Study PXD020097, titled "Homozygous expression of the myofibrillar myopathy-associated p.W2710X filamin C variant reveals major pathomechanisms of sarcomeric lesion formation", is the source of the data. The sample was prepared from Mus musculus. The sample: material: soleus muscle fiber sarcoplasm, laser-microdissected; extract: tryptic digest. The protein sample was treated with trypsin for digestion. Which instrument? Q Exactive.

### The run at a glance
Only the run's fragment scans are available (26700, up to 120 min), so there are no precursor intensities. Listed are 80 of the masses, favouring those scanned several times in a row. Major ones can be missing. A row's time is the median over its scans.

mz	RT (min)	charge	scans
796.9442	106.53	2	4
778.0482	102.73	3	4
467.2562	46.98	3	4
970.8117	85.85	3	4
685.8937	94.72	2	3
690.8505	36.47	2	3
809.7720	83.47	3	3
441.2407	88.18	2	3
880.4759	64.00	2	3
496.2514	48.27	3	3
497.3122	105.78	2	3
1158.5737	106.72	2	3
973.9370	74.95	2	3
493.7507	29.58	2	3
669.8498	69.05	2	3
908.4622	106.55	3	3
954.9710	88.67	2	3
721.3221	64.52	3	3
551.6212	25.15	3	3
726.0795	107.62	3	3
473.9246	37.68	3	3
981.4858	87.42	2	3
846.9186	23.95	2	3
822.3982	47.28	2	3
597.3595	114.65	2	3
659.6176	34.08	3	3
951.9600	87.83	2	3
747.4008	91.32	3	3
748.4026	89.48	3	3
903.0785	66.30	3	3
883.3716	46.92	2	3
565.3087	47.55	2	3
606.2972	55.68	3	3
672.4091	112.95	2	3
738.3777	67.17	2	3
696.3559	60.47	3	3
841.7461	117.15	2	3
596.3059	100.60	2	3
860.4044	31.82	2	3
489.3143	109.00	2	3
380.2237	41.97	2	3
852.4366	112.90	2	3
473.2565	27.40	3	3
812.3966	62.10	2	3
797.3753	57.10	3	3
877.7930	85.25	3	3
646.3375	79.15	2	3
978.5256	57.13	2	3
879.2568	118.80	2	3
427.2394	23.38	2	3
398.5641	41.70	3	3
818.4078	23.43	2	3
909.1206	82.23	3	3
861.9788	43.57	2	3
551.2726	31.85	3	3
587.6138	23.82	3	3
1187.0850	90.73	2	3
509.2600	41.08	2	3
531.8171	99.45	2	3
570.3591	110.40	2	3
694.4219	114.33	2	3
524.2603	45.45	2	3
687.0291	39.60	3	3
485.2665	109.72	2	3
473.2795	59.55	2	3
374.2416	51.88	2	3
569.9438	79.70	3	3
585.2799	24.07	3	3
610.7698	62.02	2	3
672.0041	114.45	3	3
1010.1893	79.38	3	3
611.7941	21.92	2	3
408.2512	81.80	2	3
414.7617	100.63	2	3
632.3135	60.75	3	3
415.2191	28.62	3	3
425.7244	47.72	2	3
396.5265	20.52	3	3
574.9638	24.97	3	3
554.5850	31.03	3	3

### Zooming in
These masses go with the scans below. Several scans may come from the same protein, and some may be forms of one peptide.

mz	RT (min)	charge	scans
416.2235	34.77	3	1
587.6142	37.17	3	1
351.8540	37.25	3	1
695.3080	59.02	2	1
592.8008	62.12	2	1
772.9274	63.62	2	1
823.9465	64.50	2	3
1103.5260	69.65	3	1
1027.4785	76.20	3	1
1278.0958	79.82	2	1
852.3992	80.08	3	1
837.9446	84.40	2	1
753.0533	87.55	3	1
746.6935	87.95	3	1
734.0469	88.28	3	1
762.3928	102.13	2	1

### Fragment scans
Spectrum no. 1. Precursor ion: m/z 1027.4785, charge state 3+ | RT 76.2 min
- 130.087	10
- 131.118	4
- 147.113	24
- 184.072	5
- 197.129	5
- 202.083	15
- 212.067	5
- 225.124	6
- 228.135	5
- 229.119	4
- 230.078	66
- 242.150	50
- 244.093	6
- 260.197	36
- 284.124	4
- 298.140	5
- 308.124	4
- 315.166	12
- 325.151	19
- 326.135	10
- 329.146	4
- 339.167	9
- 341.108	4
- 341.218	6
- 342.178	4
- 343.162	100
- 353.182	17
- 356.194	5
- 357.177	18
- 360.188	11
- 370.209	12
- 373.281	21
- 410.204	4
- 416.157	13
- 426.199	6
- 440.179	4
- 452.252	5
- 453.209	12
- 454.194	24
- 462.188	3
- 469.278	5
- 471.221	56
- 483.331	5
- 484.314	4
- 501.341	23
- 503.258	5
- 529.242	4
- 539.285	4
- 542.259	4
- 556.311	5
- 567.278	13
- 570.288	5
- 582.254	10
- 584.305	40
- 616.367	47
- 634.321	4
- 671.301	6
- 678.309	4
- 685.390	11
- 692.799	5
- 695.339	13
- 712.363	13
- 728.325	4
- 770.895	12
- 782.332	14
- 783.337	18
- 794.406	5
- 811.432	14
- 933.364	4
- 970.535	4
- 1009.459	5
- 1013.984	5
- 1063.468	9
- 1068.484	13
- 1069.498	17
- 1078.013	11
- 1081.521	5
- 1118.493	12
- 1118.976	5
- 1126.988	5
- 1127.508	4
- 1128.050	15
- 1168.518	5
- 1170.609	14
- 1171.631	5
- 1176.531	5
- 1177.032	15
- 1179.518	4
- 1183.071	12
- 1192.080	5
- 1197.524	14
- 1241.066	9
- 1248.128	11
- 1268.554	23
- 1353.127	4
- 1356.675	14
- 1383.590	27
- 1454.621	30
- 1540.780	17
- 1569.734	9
Top candidate: NDLQLQVQSETEN[Deamidated]LM[Oxidation]DAEERC[Carbamidomethyl]EGLIK selected as M+1
Estimated probability: 0.75
Other candidates: NDLQLQVQ[Deamidated]SETENLM[Oxidation]DAEERC[Carbamidomethyl]EGLIK selected as M+1 0.15
Source protein: a variant or close relative of Myosin-7 (Myh7, Q91Z83)
Interpreted peaks (top candidate): 130.087 -> y1-NH3, 147.113 -> y1, 202.083 -> a2, 212.067 -> b2-H2O, 228.135 -> int. QV, 229.119 -> int. DL, 230.078 -> b2, 242.150 -> int. LQ, 260.197 -> y2, 315.166 -> a3, 325.151 -> b3-H2O, 326.135 -> b3-NH3, 341.218 -> int. LQV, 343.162 -> b3, 356.194 -> int. QVQ, 357.177 -> int. DLQ, 360.188 -> y6 2+, 370.209 -> int. QLQ, 373.281 -> y3, 453.209 -> b4-H2O, 454.194 -> b4-NH3, 469.278 -> int. QLQV, 471.221 -> b4, 556.311 -> a5, 584.305 -> b5, 695.339 -> b6-NH3, 712.363 -> b6, 794.406 -> b7-NH3, 811.432 -> b7

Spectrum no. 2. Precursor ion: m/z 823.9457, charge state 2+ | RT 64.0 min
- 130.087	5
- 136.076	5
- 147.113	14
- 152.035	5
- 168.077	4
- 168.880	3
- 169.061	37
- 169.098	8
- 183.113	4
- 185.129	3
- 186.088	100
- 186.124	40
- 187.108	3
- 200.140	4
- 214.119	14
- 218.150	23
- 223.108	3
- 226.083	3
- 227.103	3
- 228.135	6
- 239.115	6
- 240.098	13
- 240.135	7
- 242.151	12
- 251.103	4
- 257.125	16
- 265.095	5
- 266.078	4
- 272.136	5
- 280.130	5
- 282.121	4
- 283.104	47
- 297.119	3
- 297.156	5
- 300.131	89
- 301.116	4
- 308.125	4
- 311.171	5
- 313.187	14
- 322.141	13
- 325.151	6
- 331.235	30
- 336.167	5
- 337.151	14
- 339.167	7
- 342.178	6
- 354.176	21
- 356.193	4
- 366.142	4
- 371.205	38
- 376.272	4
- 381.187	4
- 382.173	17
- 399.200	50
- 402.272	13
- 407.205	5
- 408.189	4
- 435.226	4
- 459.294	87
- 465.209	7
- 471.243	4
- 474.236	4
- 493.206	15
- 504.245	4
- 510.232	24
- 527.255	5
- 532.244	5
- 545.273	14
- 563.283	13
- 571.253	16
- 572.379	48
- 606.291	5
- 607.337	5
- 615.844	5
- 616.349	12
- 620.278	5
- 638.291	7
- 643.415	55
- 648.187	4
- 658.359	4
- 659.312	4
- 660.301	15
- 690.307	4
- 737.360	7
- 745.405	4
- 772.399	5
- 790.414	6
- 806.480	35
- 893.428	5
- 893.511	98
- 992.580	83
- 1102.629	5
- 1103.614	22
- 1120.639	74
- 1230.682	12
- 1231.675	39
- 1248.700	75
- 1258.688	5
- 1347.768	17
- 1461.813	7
Top candidate: GQNVQQVSYAIGALAK
Estimated probability: 0.99
Source protein: Myosin-7 (Myh7, Q91Z83)
Interpreted peaks: 130.087 -> y1-NH3, 136.076 -> Y immonium, 147.113 -> y1, 168.077 -> b2-H2O, 169.061 -> b2-NH3, 169.098 -> int. VS-H2O, 185.129 -> int. AI, 186.088 -> b2, 186.124 -> int. NV-CO, 187.108 -> int. VS, 200.140 -> y2-H2O, 214.119 -> int. NV, 218.150 -> y2, 223.108 -> int. SY-CO, 228.135 -> int. VQ, 242.151 -> int. AIG, 251.103 -> int. SY, 257.125 -> int. QQ, 272.136 -> a3, 282.121 -> b3-H2O, 283.104 -> b3-NH3, 300.131 -> b3, 313.187 -> int. AIGA, 322.141 -> int. SYA, 331.235 -> y3, 342.178 -> int. QNV, 356.193 -> int. VQQ, 371.205 -> a4, 381.187 -> b4-H2O, 382.173 -> b4-NH3, 399.200 -> b4, 402.272 -> y4, 435.226 -> int. SYAI, 459.294 -> y5, 510.232 -> b5-NH3, 527.255 -> b5, 572.379 -> y6, 615.844 -> y12-H2O 2+, 638.291 -> b6-NH3, 643.415 -> y7, 737.360 -> b7-NH3, 806.480 -> y8, 893.511 -> y9, 992.580 -> y10, 1102.629 -> y11-H2O, 1103.614 -> y11-NH3, 1120.639 -> y11, 1230.682 -> y12-H2O, 1231.675 -> y12-NH3, 1248.700 -> y12, 1347.768 -> y13, 1461.813 -> y14

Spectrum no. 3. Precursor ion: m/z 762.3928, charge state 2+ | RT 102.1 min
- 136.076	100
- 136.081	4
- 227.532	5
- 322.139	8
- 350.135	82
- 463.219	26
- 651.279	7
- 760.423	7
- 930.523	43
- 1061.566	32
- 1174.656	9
Top candidate: [Formyl]-SAYLMGLNSADLLK
Estimated probability: 0.40
Source protein: Myosin-7 (Myh7, Q91Z83) (or a close relative), if the peptide is right
Interpreted peaks: 136.076 -> Y immonium, 322.139 -> a3, 350.135 -> b3, 463.219 -> b4, 651.279 -> b6, 760.423 -> y7, 930.523 -> y9, 1061.566 -> y10, 1174.656 -> y11

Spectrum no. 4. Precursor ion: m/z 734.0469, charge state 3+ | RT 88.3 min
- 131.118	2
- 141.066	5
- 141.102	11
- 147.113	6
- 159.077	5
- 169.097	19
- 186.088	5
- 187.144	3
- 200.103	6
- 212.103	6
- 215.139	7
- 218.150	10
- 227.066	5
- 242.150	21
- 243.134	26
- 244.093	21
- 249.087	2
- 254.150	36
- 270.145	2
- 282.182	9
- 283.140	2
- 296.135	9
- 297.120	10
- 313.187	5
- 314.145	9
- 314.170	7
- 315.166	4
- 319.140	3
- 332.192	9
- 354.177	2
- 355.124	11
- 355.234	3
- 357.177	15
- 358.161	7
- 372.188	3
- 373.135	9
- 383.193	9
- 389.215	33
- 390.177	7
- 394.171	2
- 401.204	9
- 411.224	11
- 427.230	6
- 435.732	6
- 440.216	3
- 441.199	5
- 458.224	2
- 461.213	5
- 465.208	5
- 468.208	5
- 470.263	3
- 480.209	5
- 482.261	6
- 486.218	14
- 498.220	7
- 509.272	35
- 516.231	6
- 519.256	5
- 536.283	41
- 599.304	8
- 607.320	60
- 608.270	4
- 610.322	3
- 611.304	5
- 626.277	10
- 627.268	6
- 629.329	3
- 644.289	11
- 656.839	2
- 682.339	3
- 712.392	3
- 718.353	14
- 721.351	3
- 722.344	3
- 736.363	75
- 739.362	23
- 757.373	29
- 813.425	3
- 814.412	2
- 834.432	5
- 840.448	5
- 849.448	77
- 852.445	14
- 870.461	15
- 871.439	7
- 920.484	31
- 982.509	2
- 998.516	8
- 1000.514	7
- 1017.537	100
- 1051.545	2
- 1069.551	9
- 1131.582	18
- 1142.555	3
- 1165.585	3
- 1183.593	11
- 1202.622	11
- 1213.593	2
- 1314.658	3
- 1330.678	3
Top candidate: GTLEDQIIQANPALEAFGNAK
Estimated probability: 0.99
Source protein: Myosin-7 (Myh7, Q91Z83) (or a close relative)
Interpreted peaks: 141.066 -> b2-H2O, 141.102 -> int. PA-CO, 147.113 -> y1, 159.077 -> b2, 169.097 -> int. PA, 186.088 -> int. AN, 187.144 -> int. TL-CO, 200.103 -> int. QA, 212.103 -> int. NP, 215.139 -> int. TL, 218.150 -> y2, 242.150 -> int. QI, 243.134 -> int. LE, 244.093 -> int. DQ, 254.150 -> b3-H2O, 282.182 -> int. PAL, 283.140 -> int. ANP, 313.187 -> int. IQA, 314.145 -> int. QAN, 314.170 -> int. ALE, 315.166 -> y3-NH3, 319.140 -> int. FGN, 332.192 -> y3, 354.177 -> int. ANPA, 355.124 -> int. EDQ-H2O, 355.234 -> int. QII, 357.177 -> int. DQI, 358.161 -> int. LED, 372.188 -> y4-NH3, 373.135 -> int. EDQ, 383.193 -> b4-H2O, 389.215 -> y4, 390.177 -> int. AFGN, 401.204 -> b4, 411.224 -> int. PALE, 427.230 -> int. IQAN, 470.263 -> int. DQII, 482.261 -> int. PALEA, 486.218 -> int. LEDQ, 498.220 -> b5-H2O, 509.272 -> y10 2+, 516.231 -> b5, 519.256 -> y5-NH3, 536.283 -> y5, 607.320 -> y6, 626.277 -> b6-H2O, 627.268 -> b6-NH3, 629.329 -> int. PALEAF, 644.289 -> b6, 656.839 -> y13-H2O 2+, 718.353 -> y7-H2O, 736.363 -> y7, 739.362 -> b7-H2O, 757.373 -> b7, 849.448 -> y8, 852.445 -> b8-H2O, 870.461 -> b8, 920.484 -> y9, 998.516 -> b9, 1000.514 -> y10-NH3, 1017.537 -> y10, 1051.545 -> b10-H2O, 1069.551 -> b10, 1131.582 -> y11, 1165.585 -> b11-H2O, 1183.593 -> b11, 1202.622 -> y12, 1330.678 -> y13

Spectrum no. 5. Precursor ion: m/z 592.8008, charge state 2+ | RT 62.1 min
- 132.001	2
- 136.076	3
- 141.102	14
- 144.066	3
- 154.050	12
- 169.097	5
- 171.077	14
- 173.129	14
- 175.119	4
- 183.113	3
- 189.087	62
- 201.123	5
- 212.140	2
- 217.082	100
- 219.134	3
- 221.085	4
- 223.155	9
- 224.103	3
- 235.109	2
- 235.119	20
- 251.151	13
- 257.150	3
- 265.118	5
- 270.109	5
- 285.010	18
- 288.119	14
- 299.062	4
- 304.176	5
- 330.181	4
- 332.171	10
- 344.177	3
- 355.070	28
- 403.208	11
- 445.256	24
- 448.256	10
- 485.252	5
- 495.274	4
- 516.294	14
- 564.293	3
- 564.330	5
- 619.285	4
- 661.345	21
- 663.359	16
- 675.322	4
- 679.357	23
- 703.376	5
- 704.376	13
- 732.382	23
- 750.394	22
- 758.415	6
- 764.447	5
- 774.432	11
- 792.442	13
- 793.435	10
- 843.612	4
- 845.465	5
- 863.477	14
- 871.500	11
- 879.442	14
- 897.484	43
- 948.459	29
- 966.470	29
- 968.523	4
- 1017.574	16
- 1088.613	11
Top candidate: SEAPPHIFSIS
Estimated probability: 0.99
Source protein: Myosin-7 (Myh7, Q91Z83) (or a close relative)
Interpreted peaks: 141.102 -> int. AP-CO, 169.097 -> int. AP, 189.087 -> a2, 201.123 -> y2-H2O, 217.082 -> b2, 219.134 -> y2, 223.155 -> int. HI-CO, 235.109 -> int. FS, 235.119 -> int. PH, 251.151 -> int. HI, 270.109 -> b3-H2O, 288.119 -> b3, 332.171 -> int. PPH, 403.208 -> int. APPH, 445.256 -> int. PPHI, 485.252 -> int. HIFS, 495.274 -> int. PHIF, 619.285 -> b6, 679.357 -> int. PPHIFS, 703.376 -> y6, 879.442 -> b8, 897.484 -> y8, 948.459 -> b9-H2O, 966.470 -> b9, 968.523 -> y9

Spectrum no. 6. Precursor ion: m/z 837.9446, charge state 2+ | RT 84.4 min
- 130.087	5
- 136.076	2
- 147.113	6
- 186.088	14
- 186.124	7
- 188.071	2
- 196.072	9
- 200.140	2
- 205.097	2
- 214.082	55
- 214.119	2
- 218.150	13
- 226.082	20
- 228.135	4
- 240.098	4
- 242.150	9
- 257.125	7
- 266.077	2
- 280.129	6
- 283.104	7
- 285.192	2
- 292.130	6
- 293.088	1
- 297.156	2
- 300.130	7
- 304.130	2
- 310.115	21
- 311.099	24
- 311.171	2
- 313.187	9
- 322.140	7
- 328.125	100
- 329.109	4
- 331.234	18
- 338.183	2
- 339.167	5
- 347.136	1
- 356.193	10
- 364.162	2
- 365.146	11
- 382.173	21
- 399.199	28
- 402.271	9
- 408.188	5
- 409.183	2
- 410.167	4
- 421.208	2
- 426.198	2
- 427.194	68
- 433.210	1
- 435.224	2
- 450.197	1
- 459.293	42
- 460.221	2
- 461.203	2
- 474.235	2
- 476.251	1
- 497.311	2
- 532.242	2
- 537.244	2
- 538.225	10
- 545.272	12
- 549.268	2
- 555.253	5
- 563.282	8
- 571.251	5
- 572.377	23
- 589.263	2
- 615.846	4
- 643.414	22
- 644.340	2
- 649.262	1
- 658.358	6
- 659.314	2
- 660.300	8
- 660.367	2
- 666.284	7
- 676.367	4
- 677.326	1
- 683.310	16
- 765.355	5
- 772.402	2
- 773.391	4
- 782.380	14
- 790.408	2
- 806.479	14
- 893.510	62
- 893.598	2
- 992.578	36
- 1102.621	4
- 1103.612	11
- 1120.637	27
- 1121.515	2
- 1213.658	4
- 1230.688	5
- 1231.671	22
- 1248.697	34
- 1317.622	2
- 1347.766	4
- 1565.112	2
Compared with scan 2, the neutral mass is about 28.00 Da heavier. Shared peaks include scan 2's y6, y7, y8, y9, y10, y11, y12 and y13. Moved by the same mass: that scan's b2 to 214.082, b3 to 328.125, b4 to 427.194, b5 to 555.253.
Top candidate: [Formyl]-GQNVQQVSYAIGALAK
Estimated probability: 0.50
Source protein: Myosin-7 (Myh7, Q91Z83), if the peptide is right
Interpreted peaks: 130.087 -> y1-NH3, 136.076 -> Y immonium, 147.113 -> y1, 186.088 -> a2, 186.124 -> int. NV-CO, 196.072 -> b2-H2O, 200.140 -> y2-H2O, 214.082 -> b2, 214.119 -> int. NV, 218.150 -> y2, 228.135 -> int. VQ, 242.150 -> int. AIG, 257.125 -> int. QQ, 300.130 -> a3, 304.130 -> int. SYA-H2O, 310.115 -> b3-H2O, 311.099 -> b3-NH3, 313.187 -> int. AIGA, 322.140 -> int. SYA, 328.125 -> b3, 331.234 -> y3, 356.193 -> int. VQQ, 399.199 -> a4, 402.271 -> y4, 409.183 -> b4-H2O, 410.167 -> b4-NH3, 421.208 -> int. VSYA, 427.194 -> b4, 435.224 -> int. SYAI, 459.293 -> y5, 537.244 -> b5-H2O, 538.225 -> b5-NH3, 555.253 -> b5, 572.377 -> y6, 615.846 -> y12-H2O 2+, 643.414 -> y7, 666.284 -> b6-NH3, 683.310 -> b6, 765.355 -> b7-NH3, 782.380 -> b7, 806.479 -> y8, 893.510 -> y9, 992.578 -> y10, 1102.621 -> y11-H2O, 1103.612 -> y11-NH3, 1120.637 -> y11, 1230.688 -> y12-H2O, 1231.671 -> y12-NH3, 1248.697 -> y12, 1347.766 -> y13

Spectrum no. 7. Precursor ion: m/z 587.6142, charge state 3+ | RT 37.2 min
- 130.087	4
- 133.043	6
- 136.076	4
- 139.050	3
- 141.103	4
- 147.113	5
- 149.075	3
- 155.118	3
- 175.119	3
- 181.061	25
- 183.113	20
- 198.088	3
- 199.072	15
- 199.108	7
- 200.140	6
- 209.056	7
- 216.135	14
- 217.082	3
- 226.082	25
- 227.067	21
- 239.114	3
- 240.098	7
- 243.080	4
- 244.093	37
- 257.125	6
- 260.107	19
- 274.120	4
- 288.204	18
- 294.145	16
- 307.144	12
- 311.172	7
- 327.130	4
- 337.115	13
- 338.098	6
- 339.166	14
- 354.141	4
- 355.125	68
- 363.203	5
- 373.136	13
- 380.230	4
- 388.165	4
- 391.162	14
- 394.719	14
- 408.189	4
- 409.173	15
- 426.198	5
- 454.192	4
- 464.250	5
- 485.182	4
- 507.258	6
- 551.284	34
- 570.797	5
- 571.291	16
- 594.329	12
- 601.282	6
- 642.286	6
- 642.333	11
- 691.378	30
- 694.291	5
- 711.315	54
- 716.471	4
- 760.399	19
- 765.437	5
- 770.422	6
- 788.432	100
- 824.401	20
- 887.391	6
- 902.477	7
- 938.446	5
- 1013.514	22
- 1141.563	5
Top candidate: EDQVMQQNPPK[Carbamidomethyl]FDK
Estimated probability: 0.25
Other candidates: EDQVMQQNPPKFD[Carbamidomethyl]K 0.15
Source protein: Myosin-7 (Myh7, Q91Z83) (or a close relative), if the peptide is right
Interpreted peaks (top candidate): 130.087 -> y1-NH3, 147.113 -> y1, 217.082 -> a2, 227.067 -> b2-H2O, 355.125 -> b3-H2O, 373.136 -> b3, 380.230 -> int. PPK[Carbamidomethyl], 388.165 -> int. MQQ, 394.719 -> y6 2+, 454.192 -> b4-H2O, 507.258 -> y8-NH3 2+, 570.797 -> y9-H2O 2+, 571.291 -> y9-NH3 2+, 594.329 -> y4, 691.378 -> y5, 770.422 -> y6-H2O, 788.432 -> y6, 902.477 -> y7, 1013.514 -> y8-NH3, 1141.563 -> y9-NH3

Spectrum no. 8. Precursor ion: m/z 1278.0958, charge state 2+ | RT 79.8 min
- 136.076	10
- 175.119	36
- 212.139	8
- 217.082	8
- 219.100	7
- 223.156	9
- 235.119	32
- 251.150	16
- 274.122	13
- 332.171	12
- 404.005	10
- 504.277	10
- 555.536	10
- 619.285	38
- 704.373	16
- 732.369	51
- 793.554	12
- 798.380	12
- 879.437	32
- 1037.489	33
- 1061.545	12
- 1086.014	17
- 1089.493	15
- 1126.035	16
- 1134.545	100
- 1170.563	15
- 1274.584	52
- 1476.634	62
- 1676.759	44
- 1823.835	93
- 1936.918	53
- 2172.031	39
Relative to scan 5, the neutral mass is about 1370.59 Da heavier. Recurring here: scan 5's b2, b6 and b8.
Top candidate: SEAPPHIFSISDNAYQYMLTDR
Estimated probability: 0.99
Source protein: Myosin-7 (Myh7, Q91Z83) (or a close relative)
Interpreted peaks: 136.076 -> Y immonium, 175.119 -> y1, 217.082 -> b2, 223.156 -> int. HI-CO, 235.119 -> int. PH, 251.150 -> int. HI, 332.171 -> int. PPH, 504.277 -> y4, 619.285 -> b6, 704.373 -> a7, 732.369 -> b7, 798.380 -> y6, 879.437 -> b8, 1037.489 -> y17 2+, 1061.545 -> b10-H2O, 1086.014 -> y18 2+, 1089.493 -> y8, 1126.035 -> y19-NH3 2+, 1134.545 -> y19 2+, 1274.584 -> y10, 1476.634 -> y12, 1676.759 -> y14, 1823.835 -> y15, 1936.918 -> y16

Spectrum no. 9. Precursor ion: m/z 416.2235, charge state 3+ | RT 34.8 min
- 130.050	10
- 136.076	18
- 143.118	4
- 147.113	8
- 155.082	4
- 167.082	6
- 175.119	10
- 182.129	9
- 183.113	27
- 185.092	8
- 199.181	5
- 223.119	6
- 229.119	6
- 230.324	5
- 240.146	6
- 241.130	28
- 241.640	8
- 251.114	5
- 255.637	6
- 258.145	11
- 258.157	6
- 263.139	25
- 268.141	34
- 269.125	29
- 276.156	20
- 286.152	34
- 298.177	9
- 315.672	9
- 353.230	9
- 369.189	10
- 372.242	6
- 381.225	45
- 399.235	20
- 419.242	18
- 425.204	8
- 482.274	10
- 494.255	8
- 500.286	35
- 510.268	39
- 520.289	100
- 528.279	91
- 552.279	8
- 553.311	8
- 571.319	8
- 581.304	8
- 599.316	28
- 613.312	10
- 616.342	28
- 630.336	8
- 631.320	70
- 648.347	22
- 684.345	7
Top candidate: ERLEAQTRPF
Estimated probability: 0.99
Source protein: Myosin-7 (Myh7, Q91Z83) (or a close relative)
Interpreted peaks: 255.637 -> b4-H2O 2+, 258.157 -> a2, 263.139 -> y2, 268.141 -> b2-H2O, 269.125 -> b2-NH3, 286.152 -> b2, 315.672 -> y5-H2O 2+, 381.225 -> b3-H2O, 399.235 -> b3, 419.242 -> y3, 500.286 -> a4, 510.268 -> b4-H2O, 520.289 -> y4, 528.279 -> b4, 571.319 -> a5, 581.304 -> b5-H2O, 599.316 -> b5, 630.336 -> y5-H2O, 631.320 -> y5-NH3, 648.347 -> y5

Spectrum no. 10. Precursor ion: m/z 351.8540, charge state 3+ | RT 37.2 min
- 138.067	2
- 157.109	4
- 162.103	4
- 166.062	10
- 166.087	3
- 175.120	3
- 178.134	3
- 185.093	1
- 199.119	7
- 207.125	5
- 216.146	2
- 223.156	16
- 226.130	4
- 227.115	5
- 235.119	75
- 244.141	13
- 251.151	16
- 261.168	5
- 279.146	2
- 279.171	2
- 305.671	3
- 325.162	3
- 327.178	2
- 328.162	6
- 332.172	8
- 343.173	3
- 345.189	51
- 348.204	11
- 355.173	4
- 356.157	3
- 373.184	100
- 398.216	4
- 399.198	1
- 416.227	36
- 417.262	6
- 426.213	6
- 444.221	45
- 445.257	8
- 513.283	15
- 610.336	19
Top candidate: RSEAPPHIF
Estimated probability: 0.99
Source protein: Myosin-7 (Myh7, Q91Z83) (or a close relative)
Interpreted peaks: 166.087 -> y1, 207.125 -> int. PH-CO, 216.146 -> a2, 223.156 -> int. HI-CO, 226.130 -> b2-H2O, 227.115 -> b2-NH3, 235.119 -> int. PH, 244.141 -> b2, 251.151 -> int. HI, 279.171 -> y2, 305.671 -> y5 2+, 332.172 -> int. PPH, 345.189 -> a3, 348.204 -> int. PHI, 355.173 -> b3-H2O, 356.157 -> b3-NH3, 373.184 -> b3, 416.227 -> y3, 426.213 -> b4-H2O, 444.221 -> b4, 445.257 -> int. PPHI, 513.283 -> y4, 610.336 -> y5

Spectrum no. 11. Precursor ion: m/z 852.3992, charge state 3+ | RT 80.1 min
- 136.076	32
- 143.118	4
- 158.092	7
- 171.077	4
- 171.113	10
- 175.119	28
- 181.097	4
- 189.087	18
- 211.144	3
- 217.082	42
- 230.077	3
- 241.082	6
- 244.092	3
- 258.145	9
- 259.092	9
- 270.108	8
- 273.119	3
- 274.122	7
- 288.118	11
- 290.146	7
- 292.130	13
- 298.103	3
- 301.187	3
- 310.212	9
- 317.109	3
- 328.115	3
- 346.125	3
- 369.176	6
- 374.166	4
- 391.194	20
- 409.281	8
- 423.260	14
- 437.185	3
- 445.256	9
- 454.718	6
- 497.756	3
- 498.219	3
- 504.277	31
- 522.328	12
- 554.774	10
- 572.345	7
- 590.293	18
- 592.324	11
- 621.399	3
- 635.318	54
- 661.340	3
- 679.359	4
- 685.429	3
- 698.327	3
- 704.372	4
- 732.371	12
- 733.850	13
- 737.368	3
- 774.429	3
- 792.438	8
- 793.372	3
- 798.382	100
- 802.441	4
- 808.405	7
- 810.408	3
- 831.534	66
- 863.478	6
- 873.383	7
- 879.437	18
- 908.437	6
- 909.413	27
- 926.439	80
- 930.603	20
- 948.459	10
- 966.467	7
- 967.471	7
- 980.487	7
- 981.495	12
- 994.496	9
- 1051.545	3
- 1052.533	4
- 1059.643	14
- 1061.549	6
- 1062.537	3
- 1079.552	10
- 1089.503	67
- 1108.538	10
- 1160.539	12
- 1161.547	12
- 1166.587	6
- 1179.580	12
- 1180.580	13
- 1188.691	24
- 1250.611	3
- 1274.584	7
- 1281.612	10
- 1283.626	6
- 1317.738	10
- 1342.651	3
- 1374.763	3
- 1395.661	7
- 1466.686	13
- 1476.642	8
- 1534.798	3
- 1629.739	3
The same neutral mass as scan 8, at another charge and at about the same time. Recurring here: scan 8's b7, b8, y1, y4, y6, y8, y10 and y12.
Top candidate: SEAPPHIFSISDNAYQYMLTDR
Estimated probability: 0.99
Source protein: Myosin-7 (Myh7, Q91Z83) (or a close relative)
Interpreted peaks: 136.076 -> Y immonium, 158.092 -> y1-NH3, 175.119 -> y1, 189.087 -> a2, 217.082 -> b2, 230.077 -> int. DN, 270.108 -> b3-H2O, 273.119 -> y2-NH3, 288.118 -> b3, 290.146 -> y2, 292.130 -> int. YQ, 317.109 -> int. SDN, 374.166 -> y3-NH3, 391.194 -> y3, 445.256 -> int. PPHI, 454.718 -> y7-H2O 2+, 504.277 -> y4, 592.324 -> int. PPHIF, 635.318 -> y5, 679.359 -> int. PPHIFS, 698.327 -> b13 2+, 704.372 -> a7, 732.371 -> b7, 733.850 -> b14 2+, 798.382 -> y6, 879.437 -> b8, 908.437 -> y7-H2O, 909.413 -> y7-NH3, 926.439 -> y7, 948.459 -> b9-H2O, 966.467 -> b9, 967.471 -> b9 isotope, 1061.549 -> b10-H2O, 1079.552 -> b10, 1089.503 -> y8, 1160.539 -> y9, 1161.547 -> y20-NH3 2+, 1166.587 -> b11, 1274.584 -> y10, 1281.612 -> b12, 1395.661 -> b13, 1466.686 -> b14, 1476.642 -> y12

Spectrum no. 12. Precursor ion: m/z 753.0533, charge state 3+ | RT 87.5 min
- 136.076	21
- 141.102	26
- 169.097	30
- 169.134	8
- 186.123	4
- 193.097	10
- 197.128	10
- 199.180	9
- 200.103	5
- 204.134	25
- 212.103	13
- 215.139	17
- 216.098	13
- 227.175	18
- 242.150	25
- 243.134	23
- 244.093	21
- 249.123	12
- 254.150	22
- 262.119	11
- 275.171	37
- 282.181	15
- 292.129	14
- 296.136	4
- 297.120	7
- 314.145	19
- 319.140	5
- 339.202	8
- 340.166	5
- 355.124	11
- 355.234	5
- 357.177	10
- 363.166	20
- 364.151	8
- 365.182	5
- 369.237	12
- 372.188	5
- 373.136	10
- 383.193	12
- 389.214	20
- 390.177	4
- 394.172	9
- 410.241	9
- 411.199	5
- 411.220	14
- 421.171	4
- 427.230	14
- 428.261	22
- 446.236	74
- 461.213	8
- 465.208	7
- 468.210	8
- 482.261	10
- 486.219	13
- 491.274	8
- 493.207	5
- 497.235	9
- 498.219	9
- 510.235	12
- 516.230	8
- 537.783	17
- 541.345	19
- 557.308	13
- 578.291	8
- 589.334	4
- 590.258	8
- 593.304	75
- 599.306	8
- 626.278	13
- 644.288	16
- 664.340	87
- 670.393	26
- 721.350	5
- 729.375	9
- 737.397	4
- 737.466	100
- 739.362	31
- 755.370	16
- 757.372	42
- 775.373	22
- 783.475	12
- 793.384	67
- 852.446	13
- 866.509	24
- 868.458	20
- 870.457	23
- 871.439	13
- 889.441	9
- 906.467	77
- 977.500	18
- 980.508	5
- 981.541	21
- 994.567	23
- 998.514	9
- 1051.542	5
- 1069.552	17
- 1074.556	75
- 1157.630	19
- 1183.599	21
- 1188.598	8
Top candidate: unidentified

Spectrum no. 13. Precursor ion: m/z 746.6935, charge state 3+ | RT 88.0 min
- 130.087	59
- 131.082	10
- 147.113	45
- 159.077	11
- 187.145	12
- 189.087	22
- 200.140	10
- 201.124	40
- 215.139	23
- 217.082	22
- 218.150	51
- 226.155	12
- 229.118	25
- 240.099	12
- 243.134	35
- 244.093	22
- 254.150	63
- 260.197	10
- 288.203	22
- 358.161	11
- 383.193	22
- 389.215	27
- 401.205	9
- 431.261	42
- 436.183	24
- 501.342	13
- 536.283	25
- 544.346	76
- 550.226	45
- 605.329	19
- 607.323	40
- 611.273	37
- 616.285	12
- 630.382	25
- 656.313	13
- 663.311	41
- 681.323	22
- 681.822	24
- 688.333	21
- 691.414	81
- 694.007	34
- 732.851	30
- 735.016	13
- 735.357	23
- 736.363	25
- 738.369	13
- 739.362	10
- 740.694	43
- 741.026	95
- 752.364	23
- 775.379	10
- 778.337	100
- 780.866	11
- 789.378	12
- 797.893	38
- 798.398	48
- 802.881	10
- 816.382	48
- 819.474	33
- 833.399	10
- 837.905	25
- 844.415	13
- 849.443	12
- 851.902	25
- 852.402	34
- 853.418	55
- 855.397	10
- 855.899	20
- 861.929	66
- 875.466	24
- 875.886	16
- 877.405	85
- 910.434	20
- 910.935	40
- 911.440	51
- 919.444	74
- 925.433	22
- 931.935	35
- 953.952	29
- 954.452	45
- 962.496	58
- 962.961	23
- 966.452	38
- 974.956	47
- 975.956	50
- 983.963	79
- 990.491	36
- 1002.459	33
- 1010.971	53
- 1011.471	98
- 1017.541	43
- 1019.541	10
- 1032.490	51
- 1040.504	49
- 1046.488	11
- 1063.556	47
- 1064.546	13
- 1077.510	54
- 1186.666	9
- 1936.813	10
Top candidate: no reliable match

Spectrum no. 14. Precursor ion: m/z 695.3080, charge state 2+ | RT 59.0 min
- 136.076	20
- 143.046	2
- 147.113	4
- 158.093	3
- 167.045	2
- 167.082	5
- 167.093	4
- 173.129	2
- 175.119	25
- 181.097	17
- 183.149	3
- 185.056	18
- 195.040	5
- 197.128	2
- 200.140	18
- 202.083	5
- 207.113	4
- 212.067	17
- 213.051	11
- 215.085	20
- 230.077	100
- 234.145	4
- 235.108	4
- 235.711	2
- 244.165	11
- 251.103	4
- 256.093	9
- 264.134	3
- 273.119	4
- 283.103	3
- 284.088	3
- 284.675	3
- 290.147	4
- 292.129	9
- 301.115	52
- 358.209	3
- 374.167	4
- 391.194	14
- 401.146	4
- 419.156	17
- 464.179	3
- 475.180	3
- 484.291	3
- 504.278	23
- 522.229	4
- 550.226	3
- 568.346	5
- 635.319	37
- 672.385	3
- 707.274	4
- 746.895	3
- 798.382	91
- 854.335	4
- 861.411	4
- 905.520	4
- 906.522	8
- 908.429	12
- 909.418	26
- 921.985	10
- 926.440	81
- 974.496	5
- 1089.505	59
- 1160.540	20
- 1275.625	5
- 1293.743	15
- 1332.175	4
Against scan 11, the neutral mass is about 1165.57 Da lighter. Shared peaks include scan 11's y2, y3, y4, y5, y6, y7, y8 and y9. Shifted by that mass: scan 11's b14 to 301.115 (b3 here).
Top candidate: DNAYQYMLTDR
Estimated probability: 0.99
Source protein: Myosin-7 (Myh7, Q91Z83) (or a close relative)
Interpreted peaks: 136.076 -> Y immonium, 158.093 -> y1-NH3, 175.119 -> y1, 202.083 -> a2, 207.113 -> int. AY-CO, 212.067 -> b2-H2O, 213.051 -> b2-NH3, 230.077 -> b2, 235.108 -> int. AY, 264.134 -> int. YQ-CO, 273.119 -> a3, 283.103 -> b3-H2O, 284.088 -> b3-NH3, 290.147 -> y2, 292.129 -> int. YQ, 301.115 -> b3, 374.167 -> y3-NH3, 391.194 -> y3, 464.179 -> b4, 504.278 -> y4, 635.319 -> y5, 798.382 -> y6, 908.429 -> y7-H2O, 909.418 -> y7-NH3, 926.440 -> y7, 1089.505 -> y8, 1160.540 -> y9

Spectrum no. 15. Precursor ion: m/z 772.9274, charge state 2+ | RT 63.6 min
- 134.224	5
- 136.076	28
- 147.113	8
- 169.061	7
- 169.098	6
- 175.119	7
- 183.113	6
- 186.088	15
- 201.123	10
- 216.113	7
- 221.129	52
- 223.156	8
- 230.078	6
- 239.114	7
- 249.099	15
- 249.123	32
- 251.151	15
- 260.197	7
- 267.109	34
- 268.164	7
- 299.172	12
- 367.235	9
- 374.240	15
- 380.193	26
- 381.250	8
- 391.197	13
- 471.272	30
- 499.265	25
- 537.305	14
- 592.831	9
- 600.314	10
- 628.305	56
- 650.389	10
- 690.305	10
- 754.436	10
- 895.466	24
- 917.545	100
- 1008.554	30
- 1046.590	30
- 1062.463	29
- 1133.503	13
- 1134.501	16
Top candidate: TFLHEPAVLYNLK
Estimated probability: 0.99
Source protein: Myosin-7 (Myh7, Q91Z83) (or a close relative)
Interpreted peaks: 136.076 -> Y immonium, 147.113 -> y1, 169.098 -> int. PA, 221.129 -> a2, 223.156 -> int. LH-CO, 239.114 -> int. HE-CO, 249.099 -> int. HE-H2O, 249.123 -> b2, 251.151 -> int. LH, 260.197 -> y2, 267.109 -> int. HE, 268.164 -> int. PAV, 374.240 -> y3, 380.193 -> int. LHE, 381.250 -> int. PAVL, 391.197 -> int. LYN, 471.272 -> a4, 499.265 -> b4, 537.305 -> y4, 600.314 -> a5, 628.305 -> b5, 650.389 -> y5, 895.466 -> b8, 917.545 -> y8, 1008.554 -> b9, 1046.590 -> y9

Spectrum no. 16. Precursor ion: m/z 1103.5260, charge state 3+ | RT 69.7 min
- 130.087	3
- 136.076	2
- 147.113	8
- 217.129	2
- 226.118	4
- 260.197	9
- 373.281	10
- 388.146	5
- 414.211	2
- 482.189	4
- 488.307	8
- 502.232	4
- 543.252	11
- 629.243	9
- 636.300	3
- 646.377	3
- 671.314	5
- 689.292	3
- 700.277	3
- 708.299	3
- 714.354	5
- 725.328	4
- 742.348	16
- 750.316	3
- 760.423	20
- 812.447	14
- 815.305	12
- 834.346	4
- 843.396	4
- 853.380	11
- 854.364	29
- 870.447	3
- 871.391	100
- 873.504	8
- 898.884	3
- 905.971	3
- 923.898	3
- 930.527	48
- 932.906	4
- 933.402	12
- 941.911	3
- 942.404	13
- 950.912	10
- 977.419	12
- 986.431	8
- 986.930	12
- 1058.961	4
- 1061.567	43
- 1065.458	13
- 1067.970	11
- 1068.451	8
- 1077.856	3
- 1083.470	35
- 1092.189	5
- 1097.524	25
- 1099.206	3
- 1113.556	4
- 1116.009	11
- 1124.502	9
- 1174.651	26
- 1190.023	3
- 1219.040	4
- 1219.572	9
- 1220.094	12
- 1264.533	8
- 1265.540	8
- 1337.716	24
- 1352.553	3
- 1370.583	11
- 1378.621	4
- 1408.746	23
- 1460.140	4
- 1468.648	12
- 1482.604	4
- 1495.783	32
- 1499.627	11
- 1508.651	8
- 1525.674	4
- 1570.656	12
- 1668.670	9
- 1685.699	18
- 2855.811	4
Top candidate: QREEQAEPDGTEEADKSAYLMGLNSADLLK
Estimated probability: 0.99
Source protein: Myosin-7 (Myh7, Q91Z83)
Interpreted peaks: 130.087 -> y1-NH3, 136.076 -> Y immonium, 147.113 -> y1, 260.197 -> y2, 373.281 -> y3, 388.146 -> int. NSAD, 414.211 -> b3, 488.307 -> y4, 543.252 -> b4, 629.243 -> int. PDGTEE, 646.377 -> y6, 671.314 -> b5, 714.354 -> a6, 725.328 -> b6-NH3, 742.348 -> b6, 750.316 -> b13 2+, 760.423 -> y7, 812.447 -> y15 2+, 834.346 -> b15-H2O 2+, 843.396 -> a7, 853.380 -> b7-H2O, 854.364 -> b7-NH3, 871.391 -> b7, 873.504 -> y8, 898.884 -> b16-NH3 2+, 930.527 -> y9, 941.911 -> b17-H2O 2+, 942.404 -> b17-NH3 2+, 950.912 -> b17 2+, 977.419 -> b18-H2O 2+, 986.431 -> b18 2+, 986.930 -> b18 2+ isotope, 1058.961 -> b19-H2O 2+, 1061.567 -> y10, 1065.458 -> b9-H2O, 1067.970 -> b19 2+, 1083.470 -> b9, 1097.524 -> precursor-H2O 3+, 1113.556 -> y21 2+, 1124.502 -> b20 2+, 1174.651 -> y11, 1190.023 -> b21 2+, 1337.716 -> y12, 1370.583 -> b12, 1408.746 -> y13, 1460.140 -> b27-NH3 2+, 1468.648 -> b27 2+, 1482.604 -> b13-NH3, 1495.783 -> y14, 1499.627 -> b13, 1570.656 -> b14, 1668.670 -> b15-NH3, 1685.699 -> b15

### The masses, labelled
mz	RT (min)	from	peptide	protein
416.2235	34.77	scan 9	ERLEAQTRPF	Myh7 (or a close relative)
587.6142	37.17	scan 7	EDQVMQQNPPK[Carbamidomethyl]FDK (only a guess)	Myh7 (or a close relative), if the peptide is right
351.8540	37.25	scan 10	RSEAPPHIF	Myh7 (or a close relative)
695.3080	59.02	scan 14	DNAYQYMLTDR	Myh7 (or a close relative)
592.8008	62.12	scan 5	SEAPPHIFSIS	Myh7 (or a close relative)
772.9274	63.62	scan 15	TFLHEPAVLYNLK	Myh7 (or a close relative)
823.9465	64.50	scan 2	GQNVQQVSYAIGALAK	Myh7
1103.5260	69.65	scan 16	QREEQAEPDGTEEADKSAYLMGLNSADLLK	Myh7
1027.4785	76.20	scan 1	NDLQLQVQSETEN[Deamidated]LM[Oxidation]DAEERC[Carbamidomethyl]EGLIK selected as M+1 (uncertain)	a variant or close relative of Myh7
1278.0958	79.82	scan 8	SEAPPHIFSISDNAYQYMLTDR	Myh7 (or a close relative)
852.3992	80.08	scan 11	SEAPPHIFSISDNAYQYMLTDR	Myh7 (or a close relative)
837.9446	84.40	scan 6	[Formyl]-GQNVQQVSYAIGALAK (uncertain)	Myh7, if the peptide is right
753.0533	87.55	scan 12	unlabelled	-
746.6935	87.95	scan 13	unlabelled	-
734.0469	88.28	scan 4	GTLEDQIIQANPALEAFGNAK	Myh7 (or a close relative)
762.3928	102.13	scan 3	[Formyl]-SAYLMGLNSADLLK (only a guess)	Myh7 (or a close relative), if the peptide is right

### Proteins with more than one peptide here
- Scans 1, 2, 4, 5, 8, 9, 10, 11, 14, 15 and 16: 10 peptides of Myosin-7 (Myh7, Q91Z83) or of its close relatives. Scans 3, 6 and 7 may belong here too.